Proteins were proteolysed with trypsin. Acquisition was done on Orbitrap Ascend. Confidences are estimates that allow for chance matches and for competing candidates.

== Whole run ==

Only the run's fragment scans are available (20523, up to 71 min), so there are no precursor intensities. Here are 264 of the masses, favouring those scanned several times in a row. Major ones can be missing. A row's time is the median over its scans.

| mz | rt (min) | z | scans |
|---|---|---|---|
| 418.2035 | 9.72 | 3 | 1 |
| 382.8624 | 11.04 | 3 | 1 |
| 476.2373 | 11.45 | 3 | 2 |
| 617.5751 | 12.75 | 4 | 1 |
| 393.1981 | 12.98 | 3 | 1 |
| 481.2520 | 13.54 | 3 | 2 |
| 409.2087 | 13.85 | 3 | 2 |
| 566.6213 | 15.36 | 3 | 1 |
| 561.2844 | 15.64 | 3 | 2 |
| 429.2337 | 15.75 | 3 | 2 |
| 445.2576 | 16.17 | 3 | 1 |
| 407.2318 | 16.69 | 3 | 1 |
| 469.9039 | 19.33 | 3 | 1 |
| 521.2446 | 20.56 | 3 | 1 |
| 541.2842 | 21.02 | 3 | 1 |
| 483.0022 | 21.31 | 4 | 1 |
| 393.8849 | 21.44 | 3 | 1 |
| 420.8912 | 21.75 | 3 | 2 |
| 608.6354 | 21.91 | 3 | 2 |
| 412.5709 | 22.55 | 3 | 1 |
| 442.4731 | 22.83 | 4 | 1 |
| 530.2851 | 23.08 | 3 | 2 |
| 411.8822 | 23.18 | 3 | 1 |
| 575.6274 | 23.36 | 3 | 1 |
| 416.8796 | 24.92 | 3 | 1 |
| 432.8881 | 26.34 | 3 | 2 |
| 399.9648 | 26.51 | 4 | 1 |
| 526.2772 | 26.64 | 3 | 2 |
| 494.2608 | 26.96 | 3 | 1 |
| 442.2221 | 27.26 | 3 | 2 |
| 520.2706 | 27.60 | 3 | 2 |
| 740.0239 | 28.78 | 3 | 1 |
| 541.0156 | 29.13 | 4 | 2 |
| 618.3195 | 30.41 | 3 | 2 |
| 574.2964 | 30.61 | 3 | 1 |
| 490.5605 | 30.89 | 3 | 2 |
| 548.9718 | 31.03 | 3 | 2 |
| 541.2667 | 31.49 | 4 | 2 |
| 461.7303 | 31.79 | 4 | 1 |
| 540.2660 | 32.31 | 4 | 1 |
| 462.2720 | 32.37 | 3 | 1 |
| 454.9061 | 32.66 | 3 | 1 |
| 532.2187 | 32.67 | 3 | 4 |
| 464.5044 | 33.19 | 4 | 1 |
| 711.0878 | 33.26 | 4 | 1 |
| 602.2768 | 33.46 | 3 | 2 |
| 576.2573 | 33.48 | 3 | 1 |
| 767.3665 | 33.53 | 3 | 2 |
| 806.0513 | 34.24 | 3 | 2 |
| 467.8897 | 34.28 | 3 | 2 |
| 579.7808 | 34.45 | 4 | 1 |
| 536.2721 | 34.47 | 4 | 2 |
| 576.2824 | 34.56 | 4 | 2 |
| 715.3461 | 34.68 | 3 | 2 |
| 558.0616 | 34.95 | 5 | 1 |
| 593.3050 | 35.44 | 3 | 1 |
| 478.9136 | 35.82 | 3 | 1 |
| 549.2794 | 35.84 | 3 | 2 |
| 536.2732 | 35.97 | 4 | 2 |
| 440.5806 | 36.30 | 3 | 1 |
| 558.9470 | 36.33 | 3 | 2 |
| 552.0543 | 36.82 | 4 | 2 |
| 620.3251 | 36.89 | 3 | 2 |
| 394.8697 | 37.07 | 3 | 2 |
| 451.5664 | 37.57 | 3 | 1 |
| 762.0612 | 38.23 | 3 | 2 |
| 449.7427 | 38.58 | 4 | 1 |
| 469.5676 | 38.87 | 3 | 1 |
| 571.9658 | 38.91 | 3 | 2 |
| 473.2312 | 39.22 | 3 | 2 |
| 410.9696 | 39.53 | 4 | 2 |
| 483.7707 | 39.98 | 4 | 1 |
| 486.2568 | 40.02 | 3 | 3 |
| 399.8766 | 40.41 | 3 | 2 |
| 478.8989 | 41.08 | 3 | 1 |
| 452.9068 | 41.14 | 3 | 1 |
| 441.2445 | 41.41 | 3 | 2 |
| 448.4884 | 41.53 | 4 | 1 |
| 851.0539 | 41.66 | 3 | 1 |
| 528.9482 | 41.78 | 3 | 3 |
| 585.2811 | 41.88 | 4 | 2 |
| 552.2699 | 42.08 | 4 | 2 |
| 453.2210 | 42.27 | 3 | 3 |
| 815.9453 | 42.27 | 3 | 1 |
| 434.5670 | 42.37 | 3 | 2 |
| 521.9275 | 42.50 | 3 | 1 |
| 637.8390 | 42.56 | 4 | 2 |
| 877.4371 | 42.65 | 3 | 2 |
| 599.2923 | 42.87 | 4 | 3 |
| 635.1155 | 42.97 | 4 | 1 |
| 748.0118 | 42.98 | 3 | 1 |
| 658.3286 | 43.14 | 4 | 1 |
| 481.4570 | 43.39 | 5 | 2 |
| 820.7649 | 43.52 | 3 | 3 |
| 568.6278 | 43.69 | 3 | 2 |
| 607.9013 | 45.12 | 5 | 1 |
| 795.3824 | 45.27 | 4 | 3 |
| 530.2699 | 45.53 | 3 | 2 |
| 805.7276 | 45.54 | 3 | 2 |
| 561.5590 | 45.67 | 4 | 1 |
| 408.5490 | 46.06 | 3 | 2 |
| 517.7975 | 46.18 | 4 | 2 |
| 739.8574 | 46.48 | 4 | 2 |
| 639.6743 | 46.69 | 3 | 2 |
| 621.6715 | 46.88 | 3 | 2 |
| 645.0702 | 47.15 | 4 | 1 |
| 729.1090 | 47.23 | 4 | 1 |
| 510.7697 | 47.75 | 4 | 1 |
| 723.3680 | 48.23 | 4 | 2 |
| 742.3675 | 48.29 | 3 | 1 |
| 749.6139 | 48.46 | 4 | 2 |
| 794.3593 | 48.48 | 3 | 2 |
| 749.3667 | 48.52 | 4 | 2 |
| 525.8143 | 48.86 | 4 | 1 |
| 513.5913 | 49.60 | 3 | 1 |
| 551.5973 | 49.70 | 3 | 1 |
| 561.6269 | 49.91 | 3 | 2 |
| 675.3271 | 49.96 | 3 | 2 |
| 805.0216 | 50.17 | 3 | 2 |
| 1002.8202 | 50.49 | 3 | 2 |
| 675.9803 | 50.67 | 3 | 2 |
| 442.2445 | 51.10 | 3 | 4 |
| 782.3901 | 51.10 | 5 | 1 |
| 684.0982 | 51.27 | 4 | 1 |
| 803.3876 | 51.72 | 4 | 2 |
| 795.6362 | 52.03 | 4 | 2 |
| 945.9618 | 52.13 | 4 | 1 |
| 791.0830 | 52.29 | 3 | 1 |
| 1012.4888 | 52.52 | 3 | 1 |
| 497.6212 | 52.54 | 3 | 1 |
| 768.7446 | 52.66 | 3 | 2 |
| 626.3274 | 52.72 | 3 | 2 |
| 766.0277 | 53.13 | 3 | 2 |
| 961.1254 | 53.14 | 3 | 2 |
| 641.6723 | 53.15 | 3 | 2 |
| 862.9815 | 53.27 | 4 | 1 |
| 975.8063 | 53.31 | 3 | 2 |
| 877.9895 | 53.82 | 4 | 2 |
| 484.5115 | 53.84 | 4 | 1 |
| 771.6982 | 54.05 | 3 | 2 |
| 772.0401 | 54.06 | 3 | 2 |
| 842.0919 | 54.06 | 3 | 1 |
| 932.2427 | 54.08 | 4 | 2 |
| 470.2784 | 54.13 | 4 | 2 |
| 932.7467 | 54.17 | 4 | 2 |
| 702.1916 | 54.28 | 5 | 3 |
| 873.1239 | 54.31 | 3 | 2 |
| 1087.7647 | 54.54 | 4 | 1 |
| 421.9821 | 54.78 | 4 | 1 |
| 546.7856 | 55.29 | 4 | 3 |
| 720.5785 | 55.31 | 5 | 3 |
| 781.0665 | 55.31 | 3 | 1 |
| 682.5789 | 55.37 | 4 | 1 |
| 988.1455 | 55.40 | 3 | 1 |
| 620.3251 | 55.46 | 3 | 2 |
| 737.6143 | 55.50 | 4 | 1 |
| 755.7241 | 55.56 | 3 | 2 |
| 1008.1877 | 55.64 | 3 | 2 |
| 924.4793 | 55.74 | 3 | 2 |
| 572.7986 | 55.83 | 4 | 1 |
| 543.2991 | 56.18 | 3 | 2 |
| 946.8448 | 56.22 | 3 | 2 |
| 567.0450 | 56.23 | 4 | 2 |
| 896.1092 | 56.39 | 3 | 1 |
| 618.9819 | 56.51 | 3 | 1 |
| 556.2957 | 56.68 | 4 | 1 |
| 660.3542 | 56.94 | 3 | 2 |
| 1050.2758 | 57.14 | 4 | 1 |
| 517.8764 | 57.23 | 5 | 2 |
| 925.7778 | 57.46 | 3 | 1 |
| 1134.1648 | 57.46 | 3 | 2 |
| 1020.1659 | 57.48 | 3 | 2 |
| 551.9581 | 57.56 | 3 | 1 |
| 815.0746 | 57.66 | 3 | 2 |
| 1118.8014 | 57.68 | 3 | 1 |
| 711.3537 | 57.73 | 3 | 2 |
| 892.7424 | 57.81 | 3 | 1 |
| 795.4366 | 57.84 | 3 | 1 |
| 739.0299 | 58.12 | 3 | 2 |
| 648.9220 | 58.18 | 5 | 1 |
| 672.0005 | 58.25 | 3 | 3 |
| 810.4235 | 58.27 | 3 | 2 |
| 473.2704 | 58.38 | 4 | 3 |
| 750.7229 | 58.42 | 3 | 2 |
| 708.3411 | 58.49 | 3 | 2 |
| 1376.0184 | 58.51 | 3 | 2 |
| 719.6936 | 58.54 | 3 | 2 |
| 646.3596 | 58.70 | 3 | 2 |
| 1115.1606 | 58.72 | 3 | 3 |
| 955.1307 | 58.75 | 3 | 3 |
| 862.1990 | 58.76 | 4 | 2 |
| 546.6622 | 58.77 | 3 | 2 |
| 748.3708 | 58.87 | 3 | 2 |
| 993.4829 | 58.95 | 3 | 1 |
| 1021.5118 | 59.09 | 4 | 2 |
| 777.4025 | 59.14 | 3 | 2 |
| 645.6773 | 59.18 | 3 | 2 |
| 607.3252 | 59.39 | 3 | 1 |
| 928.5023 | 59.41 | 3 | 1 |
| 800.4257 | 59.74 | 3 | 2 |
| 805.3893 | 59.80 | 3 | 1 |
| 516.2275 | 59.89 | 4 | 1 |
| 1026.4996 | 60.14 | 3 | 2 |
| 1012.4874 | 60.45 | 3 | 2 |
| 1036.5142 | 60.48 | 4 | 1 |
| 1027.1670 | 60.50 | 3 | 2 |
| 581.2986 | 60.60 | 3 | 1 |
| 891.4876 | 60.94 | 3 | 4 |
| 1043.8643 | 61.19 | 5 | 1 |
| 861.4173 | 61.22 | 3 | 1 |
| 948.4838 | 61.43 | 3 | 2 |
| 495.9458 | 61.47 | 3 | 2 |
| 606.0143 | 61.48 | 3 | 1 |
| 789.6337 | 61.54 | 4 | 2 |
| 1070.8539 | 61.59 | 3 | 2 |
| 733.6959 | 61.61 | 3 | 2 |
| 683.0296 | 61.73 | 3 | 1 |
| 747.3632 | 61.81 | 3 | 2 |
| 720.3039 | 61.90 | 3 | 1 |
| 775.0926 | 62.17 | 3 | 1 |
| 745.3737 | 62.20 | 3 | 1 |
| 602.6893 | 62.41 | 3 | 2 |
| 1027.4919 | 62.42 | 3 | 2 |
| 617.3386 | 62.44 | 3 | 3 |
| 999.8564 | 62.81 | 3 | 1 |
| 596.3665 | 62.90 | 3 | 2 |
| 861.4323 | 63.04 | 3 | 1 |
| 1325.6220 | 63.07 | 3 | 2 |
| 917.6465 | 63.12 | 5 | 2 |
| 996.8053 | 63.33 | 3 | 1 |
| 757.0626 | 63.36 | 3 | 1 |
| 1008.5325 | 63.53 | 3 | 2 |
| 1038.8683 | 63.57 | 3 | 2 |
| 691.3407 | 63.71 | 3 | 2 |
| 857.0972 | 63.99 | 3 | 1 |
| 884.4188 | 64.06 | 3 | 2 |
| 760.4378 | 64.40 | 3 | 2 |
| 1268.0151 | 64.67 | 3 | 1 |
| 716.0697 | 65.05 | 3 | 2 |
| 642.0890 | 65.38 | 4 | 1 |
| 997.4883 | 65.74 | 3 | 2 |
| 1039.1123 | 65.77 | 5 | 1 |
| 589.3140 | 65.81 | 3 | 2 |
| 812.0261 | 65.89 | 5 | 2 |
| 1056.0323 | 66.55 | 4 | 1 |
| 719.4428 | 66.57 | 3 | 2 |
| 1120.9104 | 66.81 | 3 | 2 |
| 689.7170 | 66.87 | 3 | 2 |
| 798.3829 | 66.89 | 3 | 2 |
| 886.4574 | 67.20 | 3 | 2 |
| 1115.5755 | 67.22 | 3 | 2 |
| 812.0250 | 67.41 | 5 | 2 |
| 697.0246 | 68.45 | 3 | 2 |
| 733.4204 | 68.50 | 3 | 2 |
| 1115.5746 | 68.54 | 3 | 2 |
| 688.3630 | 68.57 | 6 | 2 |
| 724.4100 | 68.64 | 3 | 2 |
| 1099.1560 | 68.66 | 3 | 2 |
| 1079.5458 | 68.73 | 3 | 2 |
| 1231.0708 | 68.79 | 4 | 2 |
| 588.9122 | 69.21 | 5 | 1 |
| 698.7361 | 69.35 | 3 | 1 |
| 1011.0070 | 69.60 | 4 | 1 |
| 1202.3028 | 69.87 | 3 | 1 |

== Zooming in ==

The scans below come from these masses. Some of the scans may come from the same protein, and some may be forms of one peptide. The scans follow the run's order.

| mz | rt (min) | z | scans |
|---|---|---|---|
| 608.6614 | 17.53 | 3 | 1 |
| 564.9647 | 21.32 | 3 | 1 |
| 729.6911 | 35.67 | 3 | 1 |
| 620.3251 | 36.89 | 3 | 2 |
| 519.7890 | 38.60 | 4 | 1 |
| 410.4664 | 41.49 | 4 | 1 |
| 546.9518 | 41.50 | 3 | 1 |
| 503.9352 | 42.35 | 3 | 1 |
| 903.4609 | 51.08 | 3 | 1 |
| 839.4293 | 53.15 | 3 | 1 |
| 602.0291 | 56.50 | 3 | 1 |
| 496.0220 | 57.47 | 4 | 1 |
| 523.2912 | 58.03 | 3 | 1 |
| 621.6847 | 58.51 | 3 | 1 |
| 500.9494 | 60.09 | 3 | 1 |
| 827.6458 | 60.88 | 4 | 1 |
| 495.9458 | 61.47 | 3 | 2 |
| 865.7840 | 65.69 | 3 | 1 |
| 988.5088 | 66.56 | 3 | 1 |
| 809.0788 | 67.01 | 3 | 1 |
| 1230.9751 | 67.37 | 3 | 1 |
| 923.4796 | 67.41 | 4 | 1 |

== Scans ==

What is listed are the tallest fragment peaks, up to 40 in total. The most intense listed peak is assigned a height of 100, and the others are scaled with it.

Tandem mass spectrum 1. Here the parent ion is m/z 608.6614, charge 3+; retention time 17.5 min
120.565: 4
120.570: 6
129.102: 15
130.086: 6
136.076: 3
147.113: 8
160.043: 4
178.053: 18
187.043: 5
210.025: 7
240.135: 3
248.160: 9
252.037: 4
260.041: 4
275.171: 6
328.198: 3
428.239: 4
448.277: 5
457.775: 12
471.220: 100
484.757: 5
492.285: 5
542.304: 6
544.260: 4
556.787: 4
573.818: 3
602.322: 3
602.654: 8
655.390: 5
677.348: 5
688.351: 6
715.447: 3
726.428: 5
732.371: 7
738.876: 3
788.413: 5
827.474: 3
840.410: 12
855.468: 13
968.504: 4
Fragment ions: 147.113: y1, 248.160: y2, 448.277: y4, 677.348: y6, 840.410: y7, 492.285: b8 2+, 573.818: b9 2+, 688.351: b11 2+, 788.413: b13 2+, 129.102: y1-H2O, 130.086: y1-NH3, 602.322: parent-H2O 3+, 602.654: parent-NH3 3+, 136.076: immonium Y
Candidates: {"RTRDLDLIYNDLSTK isolated at M+1": "90%"}

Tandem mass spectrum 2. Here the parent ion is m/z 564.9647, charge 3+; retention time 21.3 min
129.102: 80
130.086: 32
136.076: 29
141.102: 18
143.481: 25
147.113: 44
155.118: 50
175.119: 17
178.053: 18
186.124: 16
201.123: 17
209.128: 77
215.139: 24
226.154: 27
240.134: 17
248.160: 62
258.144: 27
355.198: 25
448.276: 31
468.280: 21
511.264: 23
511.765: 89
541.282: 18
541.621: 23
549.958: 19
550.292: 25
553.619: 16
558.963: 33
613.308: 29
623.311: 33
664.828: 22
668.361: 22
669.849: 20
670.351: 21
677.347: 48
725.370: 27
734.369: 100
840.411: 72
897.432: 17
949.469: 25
Fragment ions: 147.113: y1, 248.160: y2, 448.276: y4, 677.347: y6, 840.411: y7, 623.311: b10 2+, 129.102: y1-H2O, 130.086: y1-NH3, 558.963: parent-H2O 3+, 136.076: immonium Y
Candidates: {"[+26.0157]-TRDLDLIYNDLSTK": "30%"}

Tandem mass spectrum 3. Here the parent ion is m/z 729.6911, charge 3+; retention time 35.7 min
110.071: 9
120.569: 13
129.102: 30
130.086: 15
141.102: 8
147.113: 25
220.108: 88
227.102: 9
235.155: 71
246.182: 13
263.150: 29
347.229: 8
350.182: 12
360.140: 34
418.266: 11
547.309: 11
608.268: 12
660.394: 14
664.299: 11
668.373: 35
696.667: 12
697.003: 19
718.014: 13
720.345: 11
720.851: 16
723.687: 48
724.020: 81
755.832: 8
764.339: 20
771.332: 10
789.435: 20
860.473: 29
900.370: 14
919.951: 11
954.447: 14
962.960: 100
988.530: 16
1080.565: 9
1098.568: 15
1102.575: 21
Fragment ions: no assignments
Candidates: not identified

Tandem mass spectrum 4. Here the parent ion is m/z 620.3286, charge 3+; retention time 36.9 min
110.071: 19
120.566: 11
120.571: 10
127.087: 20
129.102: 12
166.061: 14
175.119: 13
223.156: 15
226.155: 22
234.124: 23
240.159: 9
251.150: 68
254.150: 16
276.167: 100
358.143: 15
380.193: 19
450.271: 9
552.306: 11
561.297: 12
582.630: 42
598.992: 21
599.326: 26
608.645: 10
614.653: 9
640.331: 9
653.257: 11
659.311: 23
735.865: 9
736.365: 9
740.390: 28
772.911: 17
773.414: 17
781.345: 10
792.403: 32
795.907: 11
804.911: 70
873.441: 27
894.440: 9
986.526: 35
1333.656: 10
Fragment ions: 175.119: y1, 873.441: y13 2+, 640.331: b10 2+, 614.653: parent-NH3 3+
Candidates: {"LMSFLYPLEK[+57.0215]LEYR": "10%", "KANLVNKESDLLEETR": "10%", "[+57.0215]-LMSFLYPLEKLEYR": "5%"}

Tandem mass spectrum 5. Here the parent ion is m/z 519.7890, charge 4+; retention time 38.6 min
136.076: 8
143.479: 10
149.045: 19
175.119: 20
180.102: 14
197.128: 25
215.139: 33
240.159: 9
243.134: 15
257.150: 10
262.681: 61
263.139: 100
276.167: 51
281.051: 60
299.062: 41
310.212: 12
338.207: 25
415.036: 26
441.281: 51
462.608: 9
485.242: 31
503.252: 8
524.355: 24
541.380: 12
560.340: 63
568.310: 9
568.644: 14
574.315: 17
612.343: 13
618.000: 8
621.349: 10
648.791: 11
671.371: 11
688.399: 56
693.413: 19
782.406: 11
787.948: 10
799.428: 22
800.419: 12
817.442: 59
Fragment ions: no assignments
Candidates: no confident match

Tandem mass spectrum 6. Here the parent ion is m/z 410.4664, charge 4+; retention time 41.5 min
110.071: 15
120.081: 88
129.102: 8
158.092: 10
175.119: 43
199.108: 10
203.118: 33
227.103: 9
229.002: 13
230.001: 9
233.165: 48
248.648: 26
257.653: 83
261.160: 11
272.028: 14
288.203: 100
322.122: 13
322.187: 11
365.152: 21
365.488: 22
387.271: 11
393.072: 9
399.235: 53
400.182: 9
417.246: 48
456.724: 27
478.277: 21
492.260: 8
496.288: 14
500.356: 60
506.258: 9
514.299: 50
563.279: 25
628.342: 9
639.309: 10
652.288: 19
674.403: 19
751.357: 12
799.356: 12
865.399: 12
Fragment ions: 652.288: y6, 799.356: y7, 400.182: y7 2+, 456.724: y8 2+, 506.258: y9 2+, 628.342: b6, 129.102: y1-H2O, 120.081: immonium F
Candidates: {"IKNSNAVIFGEGFN[+0.9840]K": "35%"}

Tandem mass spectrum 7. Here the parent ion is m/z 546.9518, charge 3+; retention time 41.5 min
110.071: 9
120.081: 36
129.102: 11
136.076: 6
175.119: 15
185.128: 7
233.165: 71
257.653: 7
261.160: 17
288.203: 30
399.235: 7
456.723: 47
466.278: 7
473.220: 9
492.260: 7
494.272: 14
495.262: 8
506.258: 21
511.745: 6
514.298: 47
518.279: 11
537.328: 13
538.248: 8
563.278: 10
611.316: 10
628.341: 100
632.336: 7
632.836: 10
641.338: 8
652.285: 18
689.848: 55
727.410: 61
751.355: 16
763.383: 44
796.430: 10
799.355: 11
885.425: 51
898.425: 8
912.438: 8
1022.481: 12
Fragment ions: 652.285: y6, 799.355: y7, 912.438: y8, 456.723: y8 2+, 506.258: y9 2+, 763.383: y14 2+, 628.341: b6, 727.410: b7, 494.272: b9 2+, 129.102: y1-H2O, 611.316: b6-NH3, 233.165: int IF-CO, 261.160: int IF, 120.081: immonium F
Candidates: {"IKNSNAVIFGEGFN[+0.9840]K": "30%"}

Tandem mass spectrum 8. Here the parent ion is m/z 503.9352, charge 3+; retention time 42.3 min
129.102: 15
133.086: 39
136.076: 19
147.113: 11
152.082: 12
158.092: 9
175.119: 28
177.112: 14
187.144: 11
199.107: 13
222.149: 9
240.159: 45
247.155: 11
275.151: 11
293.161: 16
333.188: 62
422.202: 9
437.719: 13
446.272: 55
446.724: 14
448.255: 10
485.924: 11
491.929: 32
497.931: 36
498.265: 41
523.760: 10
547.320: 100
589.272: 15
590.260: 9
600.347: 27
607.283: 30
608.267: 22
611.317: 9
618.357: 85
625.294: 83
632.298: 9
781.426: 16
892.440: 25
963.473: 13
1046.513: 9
Fragment ions: no assignments
Candidates: not identified

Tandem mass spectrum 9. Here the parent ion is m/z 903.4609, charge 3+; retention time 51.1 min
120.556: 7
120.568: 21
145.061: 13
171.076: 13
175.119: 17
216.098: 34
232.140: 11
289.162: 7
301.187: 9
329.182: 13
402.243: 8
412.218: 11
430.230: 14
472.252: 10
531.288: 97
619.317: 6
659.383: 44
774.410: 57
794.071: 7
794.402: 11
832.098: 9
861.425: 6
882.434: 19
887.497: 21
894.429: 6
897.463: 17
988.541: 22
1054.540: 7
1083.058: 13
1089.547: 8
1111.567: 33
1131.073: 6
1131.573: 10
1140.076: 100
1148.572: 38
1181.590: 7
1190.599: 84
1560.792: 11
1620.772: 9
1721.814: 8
Fragment ions: 1111.567: y21 2+, 1140.076: y22 2+, 1190.599: y23 2+, 145.061: b2, 216.098: b3, 329.182: b4, 430.230: b5, 1721.814: b17, 861.425: b17 2+, 1054.540: y20-NH3 2+, 1131.073: y22-H2O 2+, 1131.573: y22-NH3 2+, 1181.590: y23-H2O 2+, 412.218: b5-H2O, 301.187: a4, 897.463: parent-H2O 3+
Candidates: {"GSAITGPVGKEC[+57.0215]AD[-18.0106]LWPRVASNSGVVV": "10%", "GSAITGPVGKE[-18.0106]C[+57.0215]ADLWPRVASNSGVVV": "10%", "GSAITGPVGKEC[+57.0215]ADLWPRVASNS[-18.0106]GVVV": "10%", "GSAITGPVGKEC[+57.0215]ADLWPRVAS[-18.0106]NSGVVV": "10%"}

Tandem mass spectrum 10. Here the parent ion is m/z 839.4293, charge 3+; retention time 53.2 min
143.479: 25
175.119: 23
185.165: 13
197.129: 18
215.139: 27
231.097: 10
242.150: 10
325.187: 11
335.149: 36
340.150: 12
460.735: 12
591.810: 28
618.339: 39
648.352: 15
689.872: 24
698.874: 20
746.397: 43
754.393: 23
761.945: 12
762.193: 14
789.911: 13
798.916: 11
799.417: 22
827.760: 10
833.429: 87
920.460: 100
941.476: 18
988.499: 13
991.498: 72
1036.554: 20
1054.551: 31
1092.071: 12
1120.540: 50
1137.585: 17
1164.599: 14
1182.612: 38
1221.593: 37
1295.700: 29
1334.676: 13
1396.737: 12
Fragment ions: 1182.612: y10, 591.810: y10 2+, 1295.700: y11, 648.352: y11 2+, 1396.737: y12, 698.874: y12 2+, 1120.540: b10, 1221.593: b11, 1334.676: b12, 1164.599: y10-H2O, 689.872: y12-H2O 2+, 746.397: y13-H2O 2+, 833.429: parent-H2O 3+
Candidates: {"FMTSPDTRAITLKC[+47.9847]LTEVSNLK": "35%"}

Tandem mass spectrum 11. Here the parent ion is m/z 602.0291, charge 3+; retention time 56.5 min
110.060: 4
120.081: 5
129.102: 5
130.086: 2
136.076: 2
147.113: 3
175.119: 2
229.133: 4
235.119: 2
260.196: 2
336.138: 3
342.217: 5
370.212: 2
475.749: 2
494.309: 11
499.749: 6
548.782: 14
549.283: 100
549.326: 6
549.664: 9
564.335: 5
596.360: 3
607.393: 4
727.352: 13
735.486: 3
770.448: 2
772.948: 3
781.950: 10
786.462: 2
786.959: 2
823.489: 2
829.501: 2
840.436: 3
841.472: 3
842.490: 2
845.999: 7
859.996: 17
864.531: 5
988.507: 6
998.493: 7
Fragment ions: 147.113: y1, 260.196: y2, 607.393: y5, 770.448: b7, 772.948: b14 2+, 829.501: b15 2+, 129.102: y1-H2O, 130.086: y1-NH3, 596.360: parent-NH3 3+
Candidates: {"SGDK[+57.0215]VLILSNLPHILK": "15%", "[+57.0215]-SGDKVLILSNLPHILK": "10%", "SGD[+57.0215]KVLILSNLPHILK": "5%"}

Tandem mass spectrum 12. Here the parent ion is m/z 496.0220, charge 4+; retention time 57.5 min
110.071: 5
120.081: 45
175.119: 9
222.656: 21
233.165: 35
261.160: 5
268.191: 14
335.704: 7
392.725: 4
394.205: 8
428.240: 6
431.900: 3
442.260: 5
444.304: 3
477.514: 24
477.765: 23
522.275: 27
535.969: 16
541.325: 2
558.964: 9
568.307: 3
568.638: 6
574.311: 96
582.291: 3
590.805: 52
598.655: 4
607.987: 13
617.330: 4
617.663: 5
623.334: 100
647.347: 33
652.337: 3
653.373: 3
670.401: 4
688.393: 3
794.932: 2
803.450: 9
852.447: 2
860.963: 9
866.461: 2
Fragment ions: no assignments
Candidates: none found

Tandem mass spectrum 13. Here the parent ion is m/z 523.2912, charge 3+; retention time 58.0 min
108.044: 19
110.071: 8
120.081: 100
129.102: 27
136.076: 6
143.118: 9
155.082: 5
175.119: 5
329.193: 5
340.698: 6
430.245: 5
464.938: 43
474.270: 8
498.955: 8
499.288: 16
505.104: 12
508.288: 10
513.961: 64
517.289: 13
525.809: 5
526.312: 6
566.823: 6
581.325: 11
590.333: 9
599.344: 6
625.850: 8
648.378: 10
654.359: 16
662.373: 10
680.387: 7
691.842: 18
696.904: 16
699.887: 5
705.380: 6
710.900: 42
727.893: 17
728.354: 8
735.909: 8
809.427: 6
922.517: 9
Fragment ions: 175.119: y1, 922.517: y8, 525.809: y9 2+, 705.380: y12 2+, 430.245: b7 2+, 120.081: immonium F, 526.312: y9 2+ iso1
Candidates: {"RPFDKKSNSALFR isolated at M+2": "75%"}

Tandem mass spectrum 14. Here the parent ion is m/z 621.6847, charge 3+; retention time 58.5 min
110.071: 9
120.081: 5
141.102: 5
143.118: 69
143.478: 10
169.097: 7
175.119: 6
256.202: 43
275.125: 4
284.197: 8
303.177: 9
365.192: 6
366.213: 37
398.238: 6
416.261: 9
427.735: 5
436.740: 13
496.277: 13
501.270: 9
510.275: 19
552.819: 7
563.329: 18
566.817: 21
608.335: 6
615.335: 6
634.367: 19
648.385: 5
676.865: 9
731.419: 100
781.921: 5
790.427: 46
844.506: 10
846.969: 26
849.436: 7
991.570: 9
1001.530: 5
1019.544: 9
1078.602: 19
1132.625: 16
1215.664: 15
Fragment ions: no assignments
Candidates: no reliable match

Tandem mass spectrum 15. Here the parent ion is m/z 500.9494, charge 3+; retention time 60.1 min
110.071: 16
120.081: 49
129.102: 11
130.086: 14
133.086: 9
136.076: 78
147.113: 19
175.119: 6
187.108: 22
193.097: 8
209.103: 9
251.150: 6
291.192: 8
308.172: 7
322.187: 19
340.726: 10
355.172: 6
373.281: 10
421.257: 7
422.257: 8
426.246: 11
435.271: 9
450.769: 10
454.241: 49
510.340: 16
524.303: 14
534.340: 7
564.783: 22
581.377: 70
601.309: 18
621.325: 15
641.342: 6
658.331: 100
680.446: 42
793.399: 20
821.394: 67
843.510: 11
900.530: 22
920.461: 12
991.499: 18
Fragment ions: no assignments
Candidates: no peptide assigned

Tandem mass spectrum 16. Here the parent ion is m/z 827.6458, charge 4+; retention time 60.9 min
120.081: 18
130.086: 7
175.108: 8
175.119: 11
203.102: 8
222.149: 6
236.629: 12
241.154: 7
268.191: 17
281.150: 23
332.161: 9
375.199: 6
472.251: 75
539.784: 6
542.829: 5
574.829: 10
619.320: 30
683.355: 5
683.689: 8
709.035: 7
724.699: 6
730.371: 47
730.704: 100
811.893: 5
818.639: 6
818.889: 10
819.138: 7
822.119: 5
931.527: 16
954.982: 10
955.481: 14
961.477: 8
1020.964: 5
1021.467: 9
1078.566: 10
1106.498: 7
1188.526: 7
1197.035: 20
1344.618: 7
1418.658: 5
Fragment ions: 175.119: y1, 811.893: y12 2+, 1188.526: y19 2+, 931.527: b8, 1078.566: b9, 539.784: b9 2+, 1106.498: y18-NH3 2+
Candidates: {"AYRGALWIM[+15.9949]GEYAEGESEIQHC[+57.0215]WKHIR isolated at M+1": "25%"}

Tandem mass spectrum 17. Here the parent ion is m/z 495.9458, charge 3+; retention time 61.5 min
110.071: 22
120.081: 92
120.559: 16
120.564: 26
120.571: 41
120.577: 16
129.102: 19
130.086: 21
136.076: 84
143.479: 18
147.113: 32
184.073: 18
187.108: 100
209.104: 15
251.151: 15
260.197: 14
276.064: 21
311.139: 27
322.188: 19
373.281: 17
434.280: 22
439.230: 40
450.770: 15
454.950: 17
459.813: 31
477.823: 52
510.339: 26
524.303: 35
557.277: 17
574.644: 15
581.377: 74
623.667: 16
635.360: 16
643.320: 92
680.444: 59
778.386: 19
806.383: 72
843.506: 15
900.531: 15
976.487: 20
Fragment ions: 147.113: y1, 260.197: y2, 373.281: y3, 581.377: y5, 680.444: y6, 557.277: b10 2+, 129.102: y1-H2O, 130.086: y1-NH3, 322.188: int HAI, 110.071: immonium H, 136.076: immonium Y
Candidates: {"[+42.0106]-EALIYSSVHAIIK": "25%", "GEVKSQGKPSDLIK": "10%"}

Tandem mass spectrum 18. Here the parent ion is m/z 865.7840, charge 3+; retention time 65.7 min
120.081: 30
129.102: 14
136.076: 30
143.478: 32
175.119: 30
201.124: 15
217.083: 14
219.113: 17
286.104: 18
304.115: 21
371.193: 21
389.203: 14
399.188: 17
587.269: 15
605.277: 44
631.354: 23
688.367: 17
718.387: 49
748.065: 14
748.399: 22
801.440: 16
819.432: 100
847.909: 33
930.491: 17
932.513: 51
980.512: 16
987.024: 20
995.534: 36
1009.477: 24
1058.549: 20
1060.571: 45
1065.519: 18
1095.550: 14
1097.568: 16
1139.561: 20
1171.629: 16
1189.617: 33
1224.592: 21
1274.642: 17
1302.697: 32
Fragment ions: no assignments
Candidates: no reliable match

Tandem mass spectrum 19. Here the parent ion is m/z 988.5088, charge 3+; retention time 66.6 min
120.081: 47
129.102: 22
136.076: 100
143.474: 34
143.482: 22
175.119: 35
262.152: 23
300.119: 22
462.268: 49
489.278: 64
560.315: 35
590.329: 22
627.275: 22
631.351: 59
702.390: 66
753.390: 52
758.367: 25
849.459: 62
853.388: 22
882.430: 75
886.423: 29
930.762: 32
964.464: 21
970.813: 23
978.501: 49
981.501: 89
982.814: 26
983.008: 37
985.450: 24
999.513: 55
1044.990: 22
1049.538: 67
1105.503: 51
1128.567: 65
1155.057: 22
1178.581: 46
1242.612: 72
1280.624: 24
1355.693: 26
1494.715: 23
Fragment ions: 175.119: y1, 489.278: y4, 560.315: y5, 631.351: y6, 702.390: y7, 849.459: y8, 978.501: y9, 1049.538: y10, 1178.581: y11, 1494.715: y14, 983.008: y18 2+, 758.367: b7, 886.423: b8, 999.513: b9, 627.275: b6-H2O, 981.501: b9-H2O, 120.081: immonium F
Candidates: {"ENSSNLIQLPLFINTTEAEFAAASVQR": "99%"}

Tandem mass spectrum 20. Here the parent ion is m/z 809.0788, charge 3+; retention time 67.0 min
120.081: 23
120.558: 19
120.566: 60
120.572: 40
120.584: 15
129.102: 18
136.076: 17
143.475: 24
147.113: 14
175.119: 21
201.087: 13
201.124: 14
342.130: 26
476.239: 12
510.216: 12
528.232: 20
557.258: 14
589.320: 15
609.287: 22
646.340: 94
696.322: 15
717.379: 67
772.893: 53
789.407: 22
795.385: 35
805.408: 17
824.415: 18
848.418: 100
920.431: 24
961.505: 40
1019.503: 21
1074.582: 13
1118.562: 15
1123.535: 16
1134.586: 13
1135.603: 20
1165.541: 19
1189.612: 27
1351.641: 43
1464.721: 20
Fragment ions: 147.113: y1, 476.239: y4, 589.320: y5, 646.340: y6, 717.379: y7, 848.418: y8, 961.505: y9, 1074.582: y10, 1189.612: y11, 528.232: b5, 696.322: b7, 795.385: b8, 1123.535: b11, 1351.641: b13, 1464.721: b14, 129.102: y1-H2O, 510.216: b5-H2O, 201.087: int AE, 342.130: int PED, 609.287: int PEDPAV
Candidates: {"VSPEDPAVQAELDLIMAGIEAEK": "99%"}

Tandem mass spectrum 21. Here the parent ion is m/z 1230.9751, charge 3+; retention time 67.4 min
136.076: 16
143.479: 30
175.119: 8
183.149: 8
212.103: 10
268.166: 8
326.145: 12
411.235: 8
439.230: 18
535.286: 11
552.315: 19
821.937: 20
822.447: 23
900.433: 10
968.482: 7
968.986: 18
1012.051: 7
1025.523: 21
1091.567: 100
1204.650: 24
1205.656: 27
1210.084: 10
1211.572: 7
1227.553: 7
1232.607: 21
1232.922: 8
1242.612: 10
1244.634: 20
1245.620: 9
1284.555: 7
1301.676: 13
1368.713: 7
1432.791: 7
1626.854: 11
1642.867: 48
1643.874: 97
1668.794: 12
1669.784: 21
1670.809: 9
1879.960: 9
Fragment ions: 175.119: y1, 1091.567: y10, 1204.650: y11, 1642.867: y15, 821.937: y15 2+, 1012.051: y19 2+, 900.433: b8, 1668.794: b16, 968.482: b19 2+, 268.166: int PIG, 326.145: int PNN, 439.230: int IPNN, 552.315: int PNNLL, 136.076: immonium Y, 1205.656: y11 iso1, 1669.784: b16 iso1
Candidates: {"YFNPIGAHPSGLIGEDPLGIPNNLLPYMAQVAVGR": "60%"}

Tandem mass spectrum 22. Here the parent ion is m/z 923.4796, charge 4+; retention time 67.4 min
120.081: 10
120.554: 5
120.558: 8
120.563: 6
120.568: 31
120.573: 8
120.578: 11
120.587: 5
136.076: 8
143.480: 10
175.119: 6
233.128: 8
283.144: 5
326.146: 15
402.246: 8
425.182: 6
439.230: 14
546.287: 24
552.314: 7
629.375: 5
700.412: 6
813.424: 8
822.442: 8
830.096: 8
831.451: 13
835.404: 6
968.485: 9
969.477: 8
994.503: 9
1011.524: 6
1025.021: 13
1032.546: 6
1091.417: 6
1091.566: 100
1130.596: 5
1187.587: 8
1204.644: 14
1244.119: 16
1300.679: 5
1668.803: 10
Fragment ions: 175.119: y1, 402.246: y4, 629.375: y6, 700.412: y7, 831.451: y8, 994.503: y9, 1091.566: y10, 546.287: y10 2+, 1204.644: y11, 425.182: b3, 1668.803: b16, 968.485: b19 2+, 1025.021: b20 2+, 1187.587: b23 2+, 1300.679: b25 2+, 813.424: y15-NH3 2+, 283.144: a2, 326.146: int PNN, 439.230: int IPNN, 552.314: int PNNLL, 120.081: immonium F, 136.076: immonium Y
Candidates: {"YFNPIGAHPSGLIGEDPLGIPNNLLPYMAQVAVGR": "90%"}

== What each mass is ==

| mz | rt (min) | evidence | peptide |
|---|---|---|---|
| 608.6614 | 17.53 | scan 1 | RTRDLDLIYNDLSTK isolated at M+1 |
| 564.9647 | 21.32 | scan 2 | [+26.0157]-TRDLDLIYNDLSTK (only a guess) |
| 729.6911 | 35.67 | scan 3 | no label |
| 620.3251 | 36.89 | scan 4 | LMSFLYPLEK[+57.0215]LEYR (only a guess) |
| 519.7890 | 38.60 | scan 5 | no label |
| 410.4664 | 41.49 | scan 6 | IKNSNAVIFGEGFN[+0.9840]K (only a guess) |
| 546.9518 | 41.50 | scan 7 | IKNSNAVIFGEGFN[+0.9840]K (only a guess) |
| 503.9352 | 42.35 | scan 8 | no label |
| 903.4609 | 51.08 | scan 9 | GSAITGPVGKEC[+57.0215]AD[-18.0106]LWPRVASNSGVVV (only a guess) |
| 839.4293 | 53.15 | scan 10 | FMTSPDTRAITLKC[+47.9847]LTEVSNLK (only a guess) |
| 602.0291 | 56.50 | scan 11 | SGDK[+57.0215]VLILSNLPHILK (only a guess) |
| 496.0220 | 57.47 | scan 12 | no label |
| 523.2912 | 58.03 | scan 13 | RPFDKKSNSALFR isolated at M+2 (uncertain) |
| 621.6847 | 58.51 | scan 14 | no label |
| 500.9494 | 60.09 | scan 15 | no label |
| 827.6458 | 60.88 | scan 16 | AYRGALWIM[+15.9949]GEYAEGESEIQHC[+57.0215]WKHIR isolated at M+1 (only a guess) |
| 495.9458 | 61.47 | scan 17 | [+42.0106]-EALIYSSVHAIIK (only a guess) |
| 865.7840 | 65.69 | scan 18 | no label |
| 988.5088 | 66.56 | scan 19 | ENSSNLIQLPLFINTTEAEFAAASVQR |
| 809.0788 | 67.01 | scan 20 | VSPEDPAVQAELDLIMAGIEAEK |
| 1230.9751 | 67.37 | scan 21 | YFNPIGAHPSGLIGEDPLGIPNNLLPYMAQVAVGR (uncertain) |
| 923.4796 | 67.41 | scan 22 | YFNPIGAHPSGLIGEDPLGIPNNLLPYMAQVAVGR |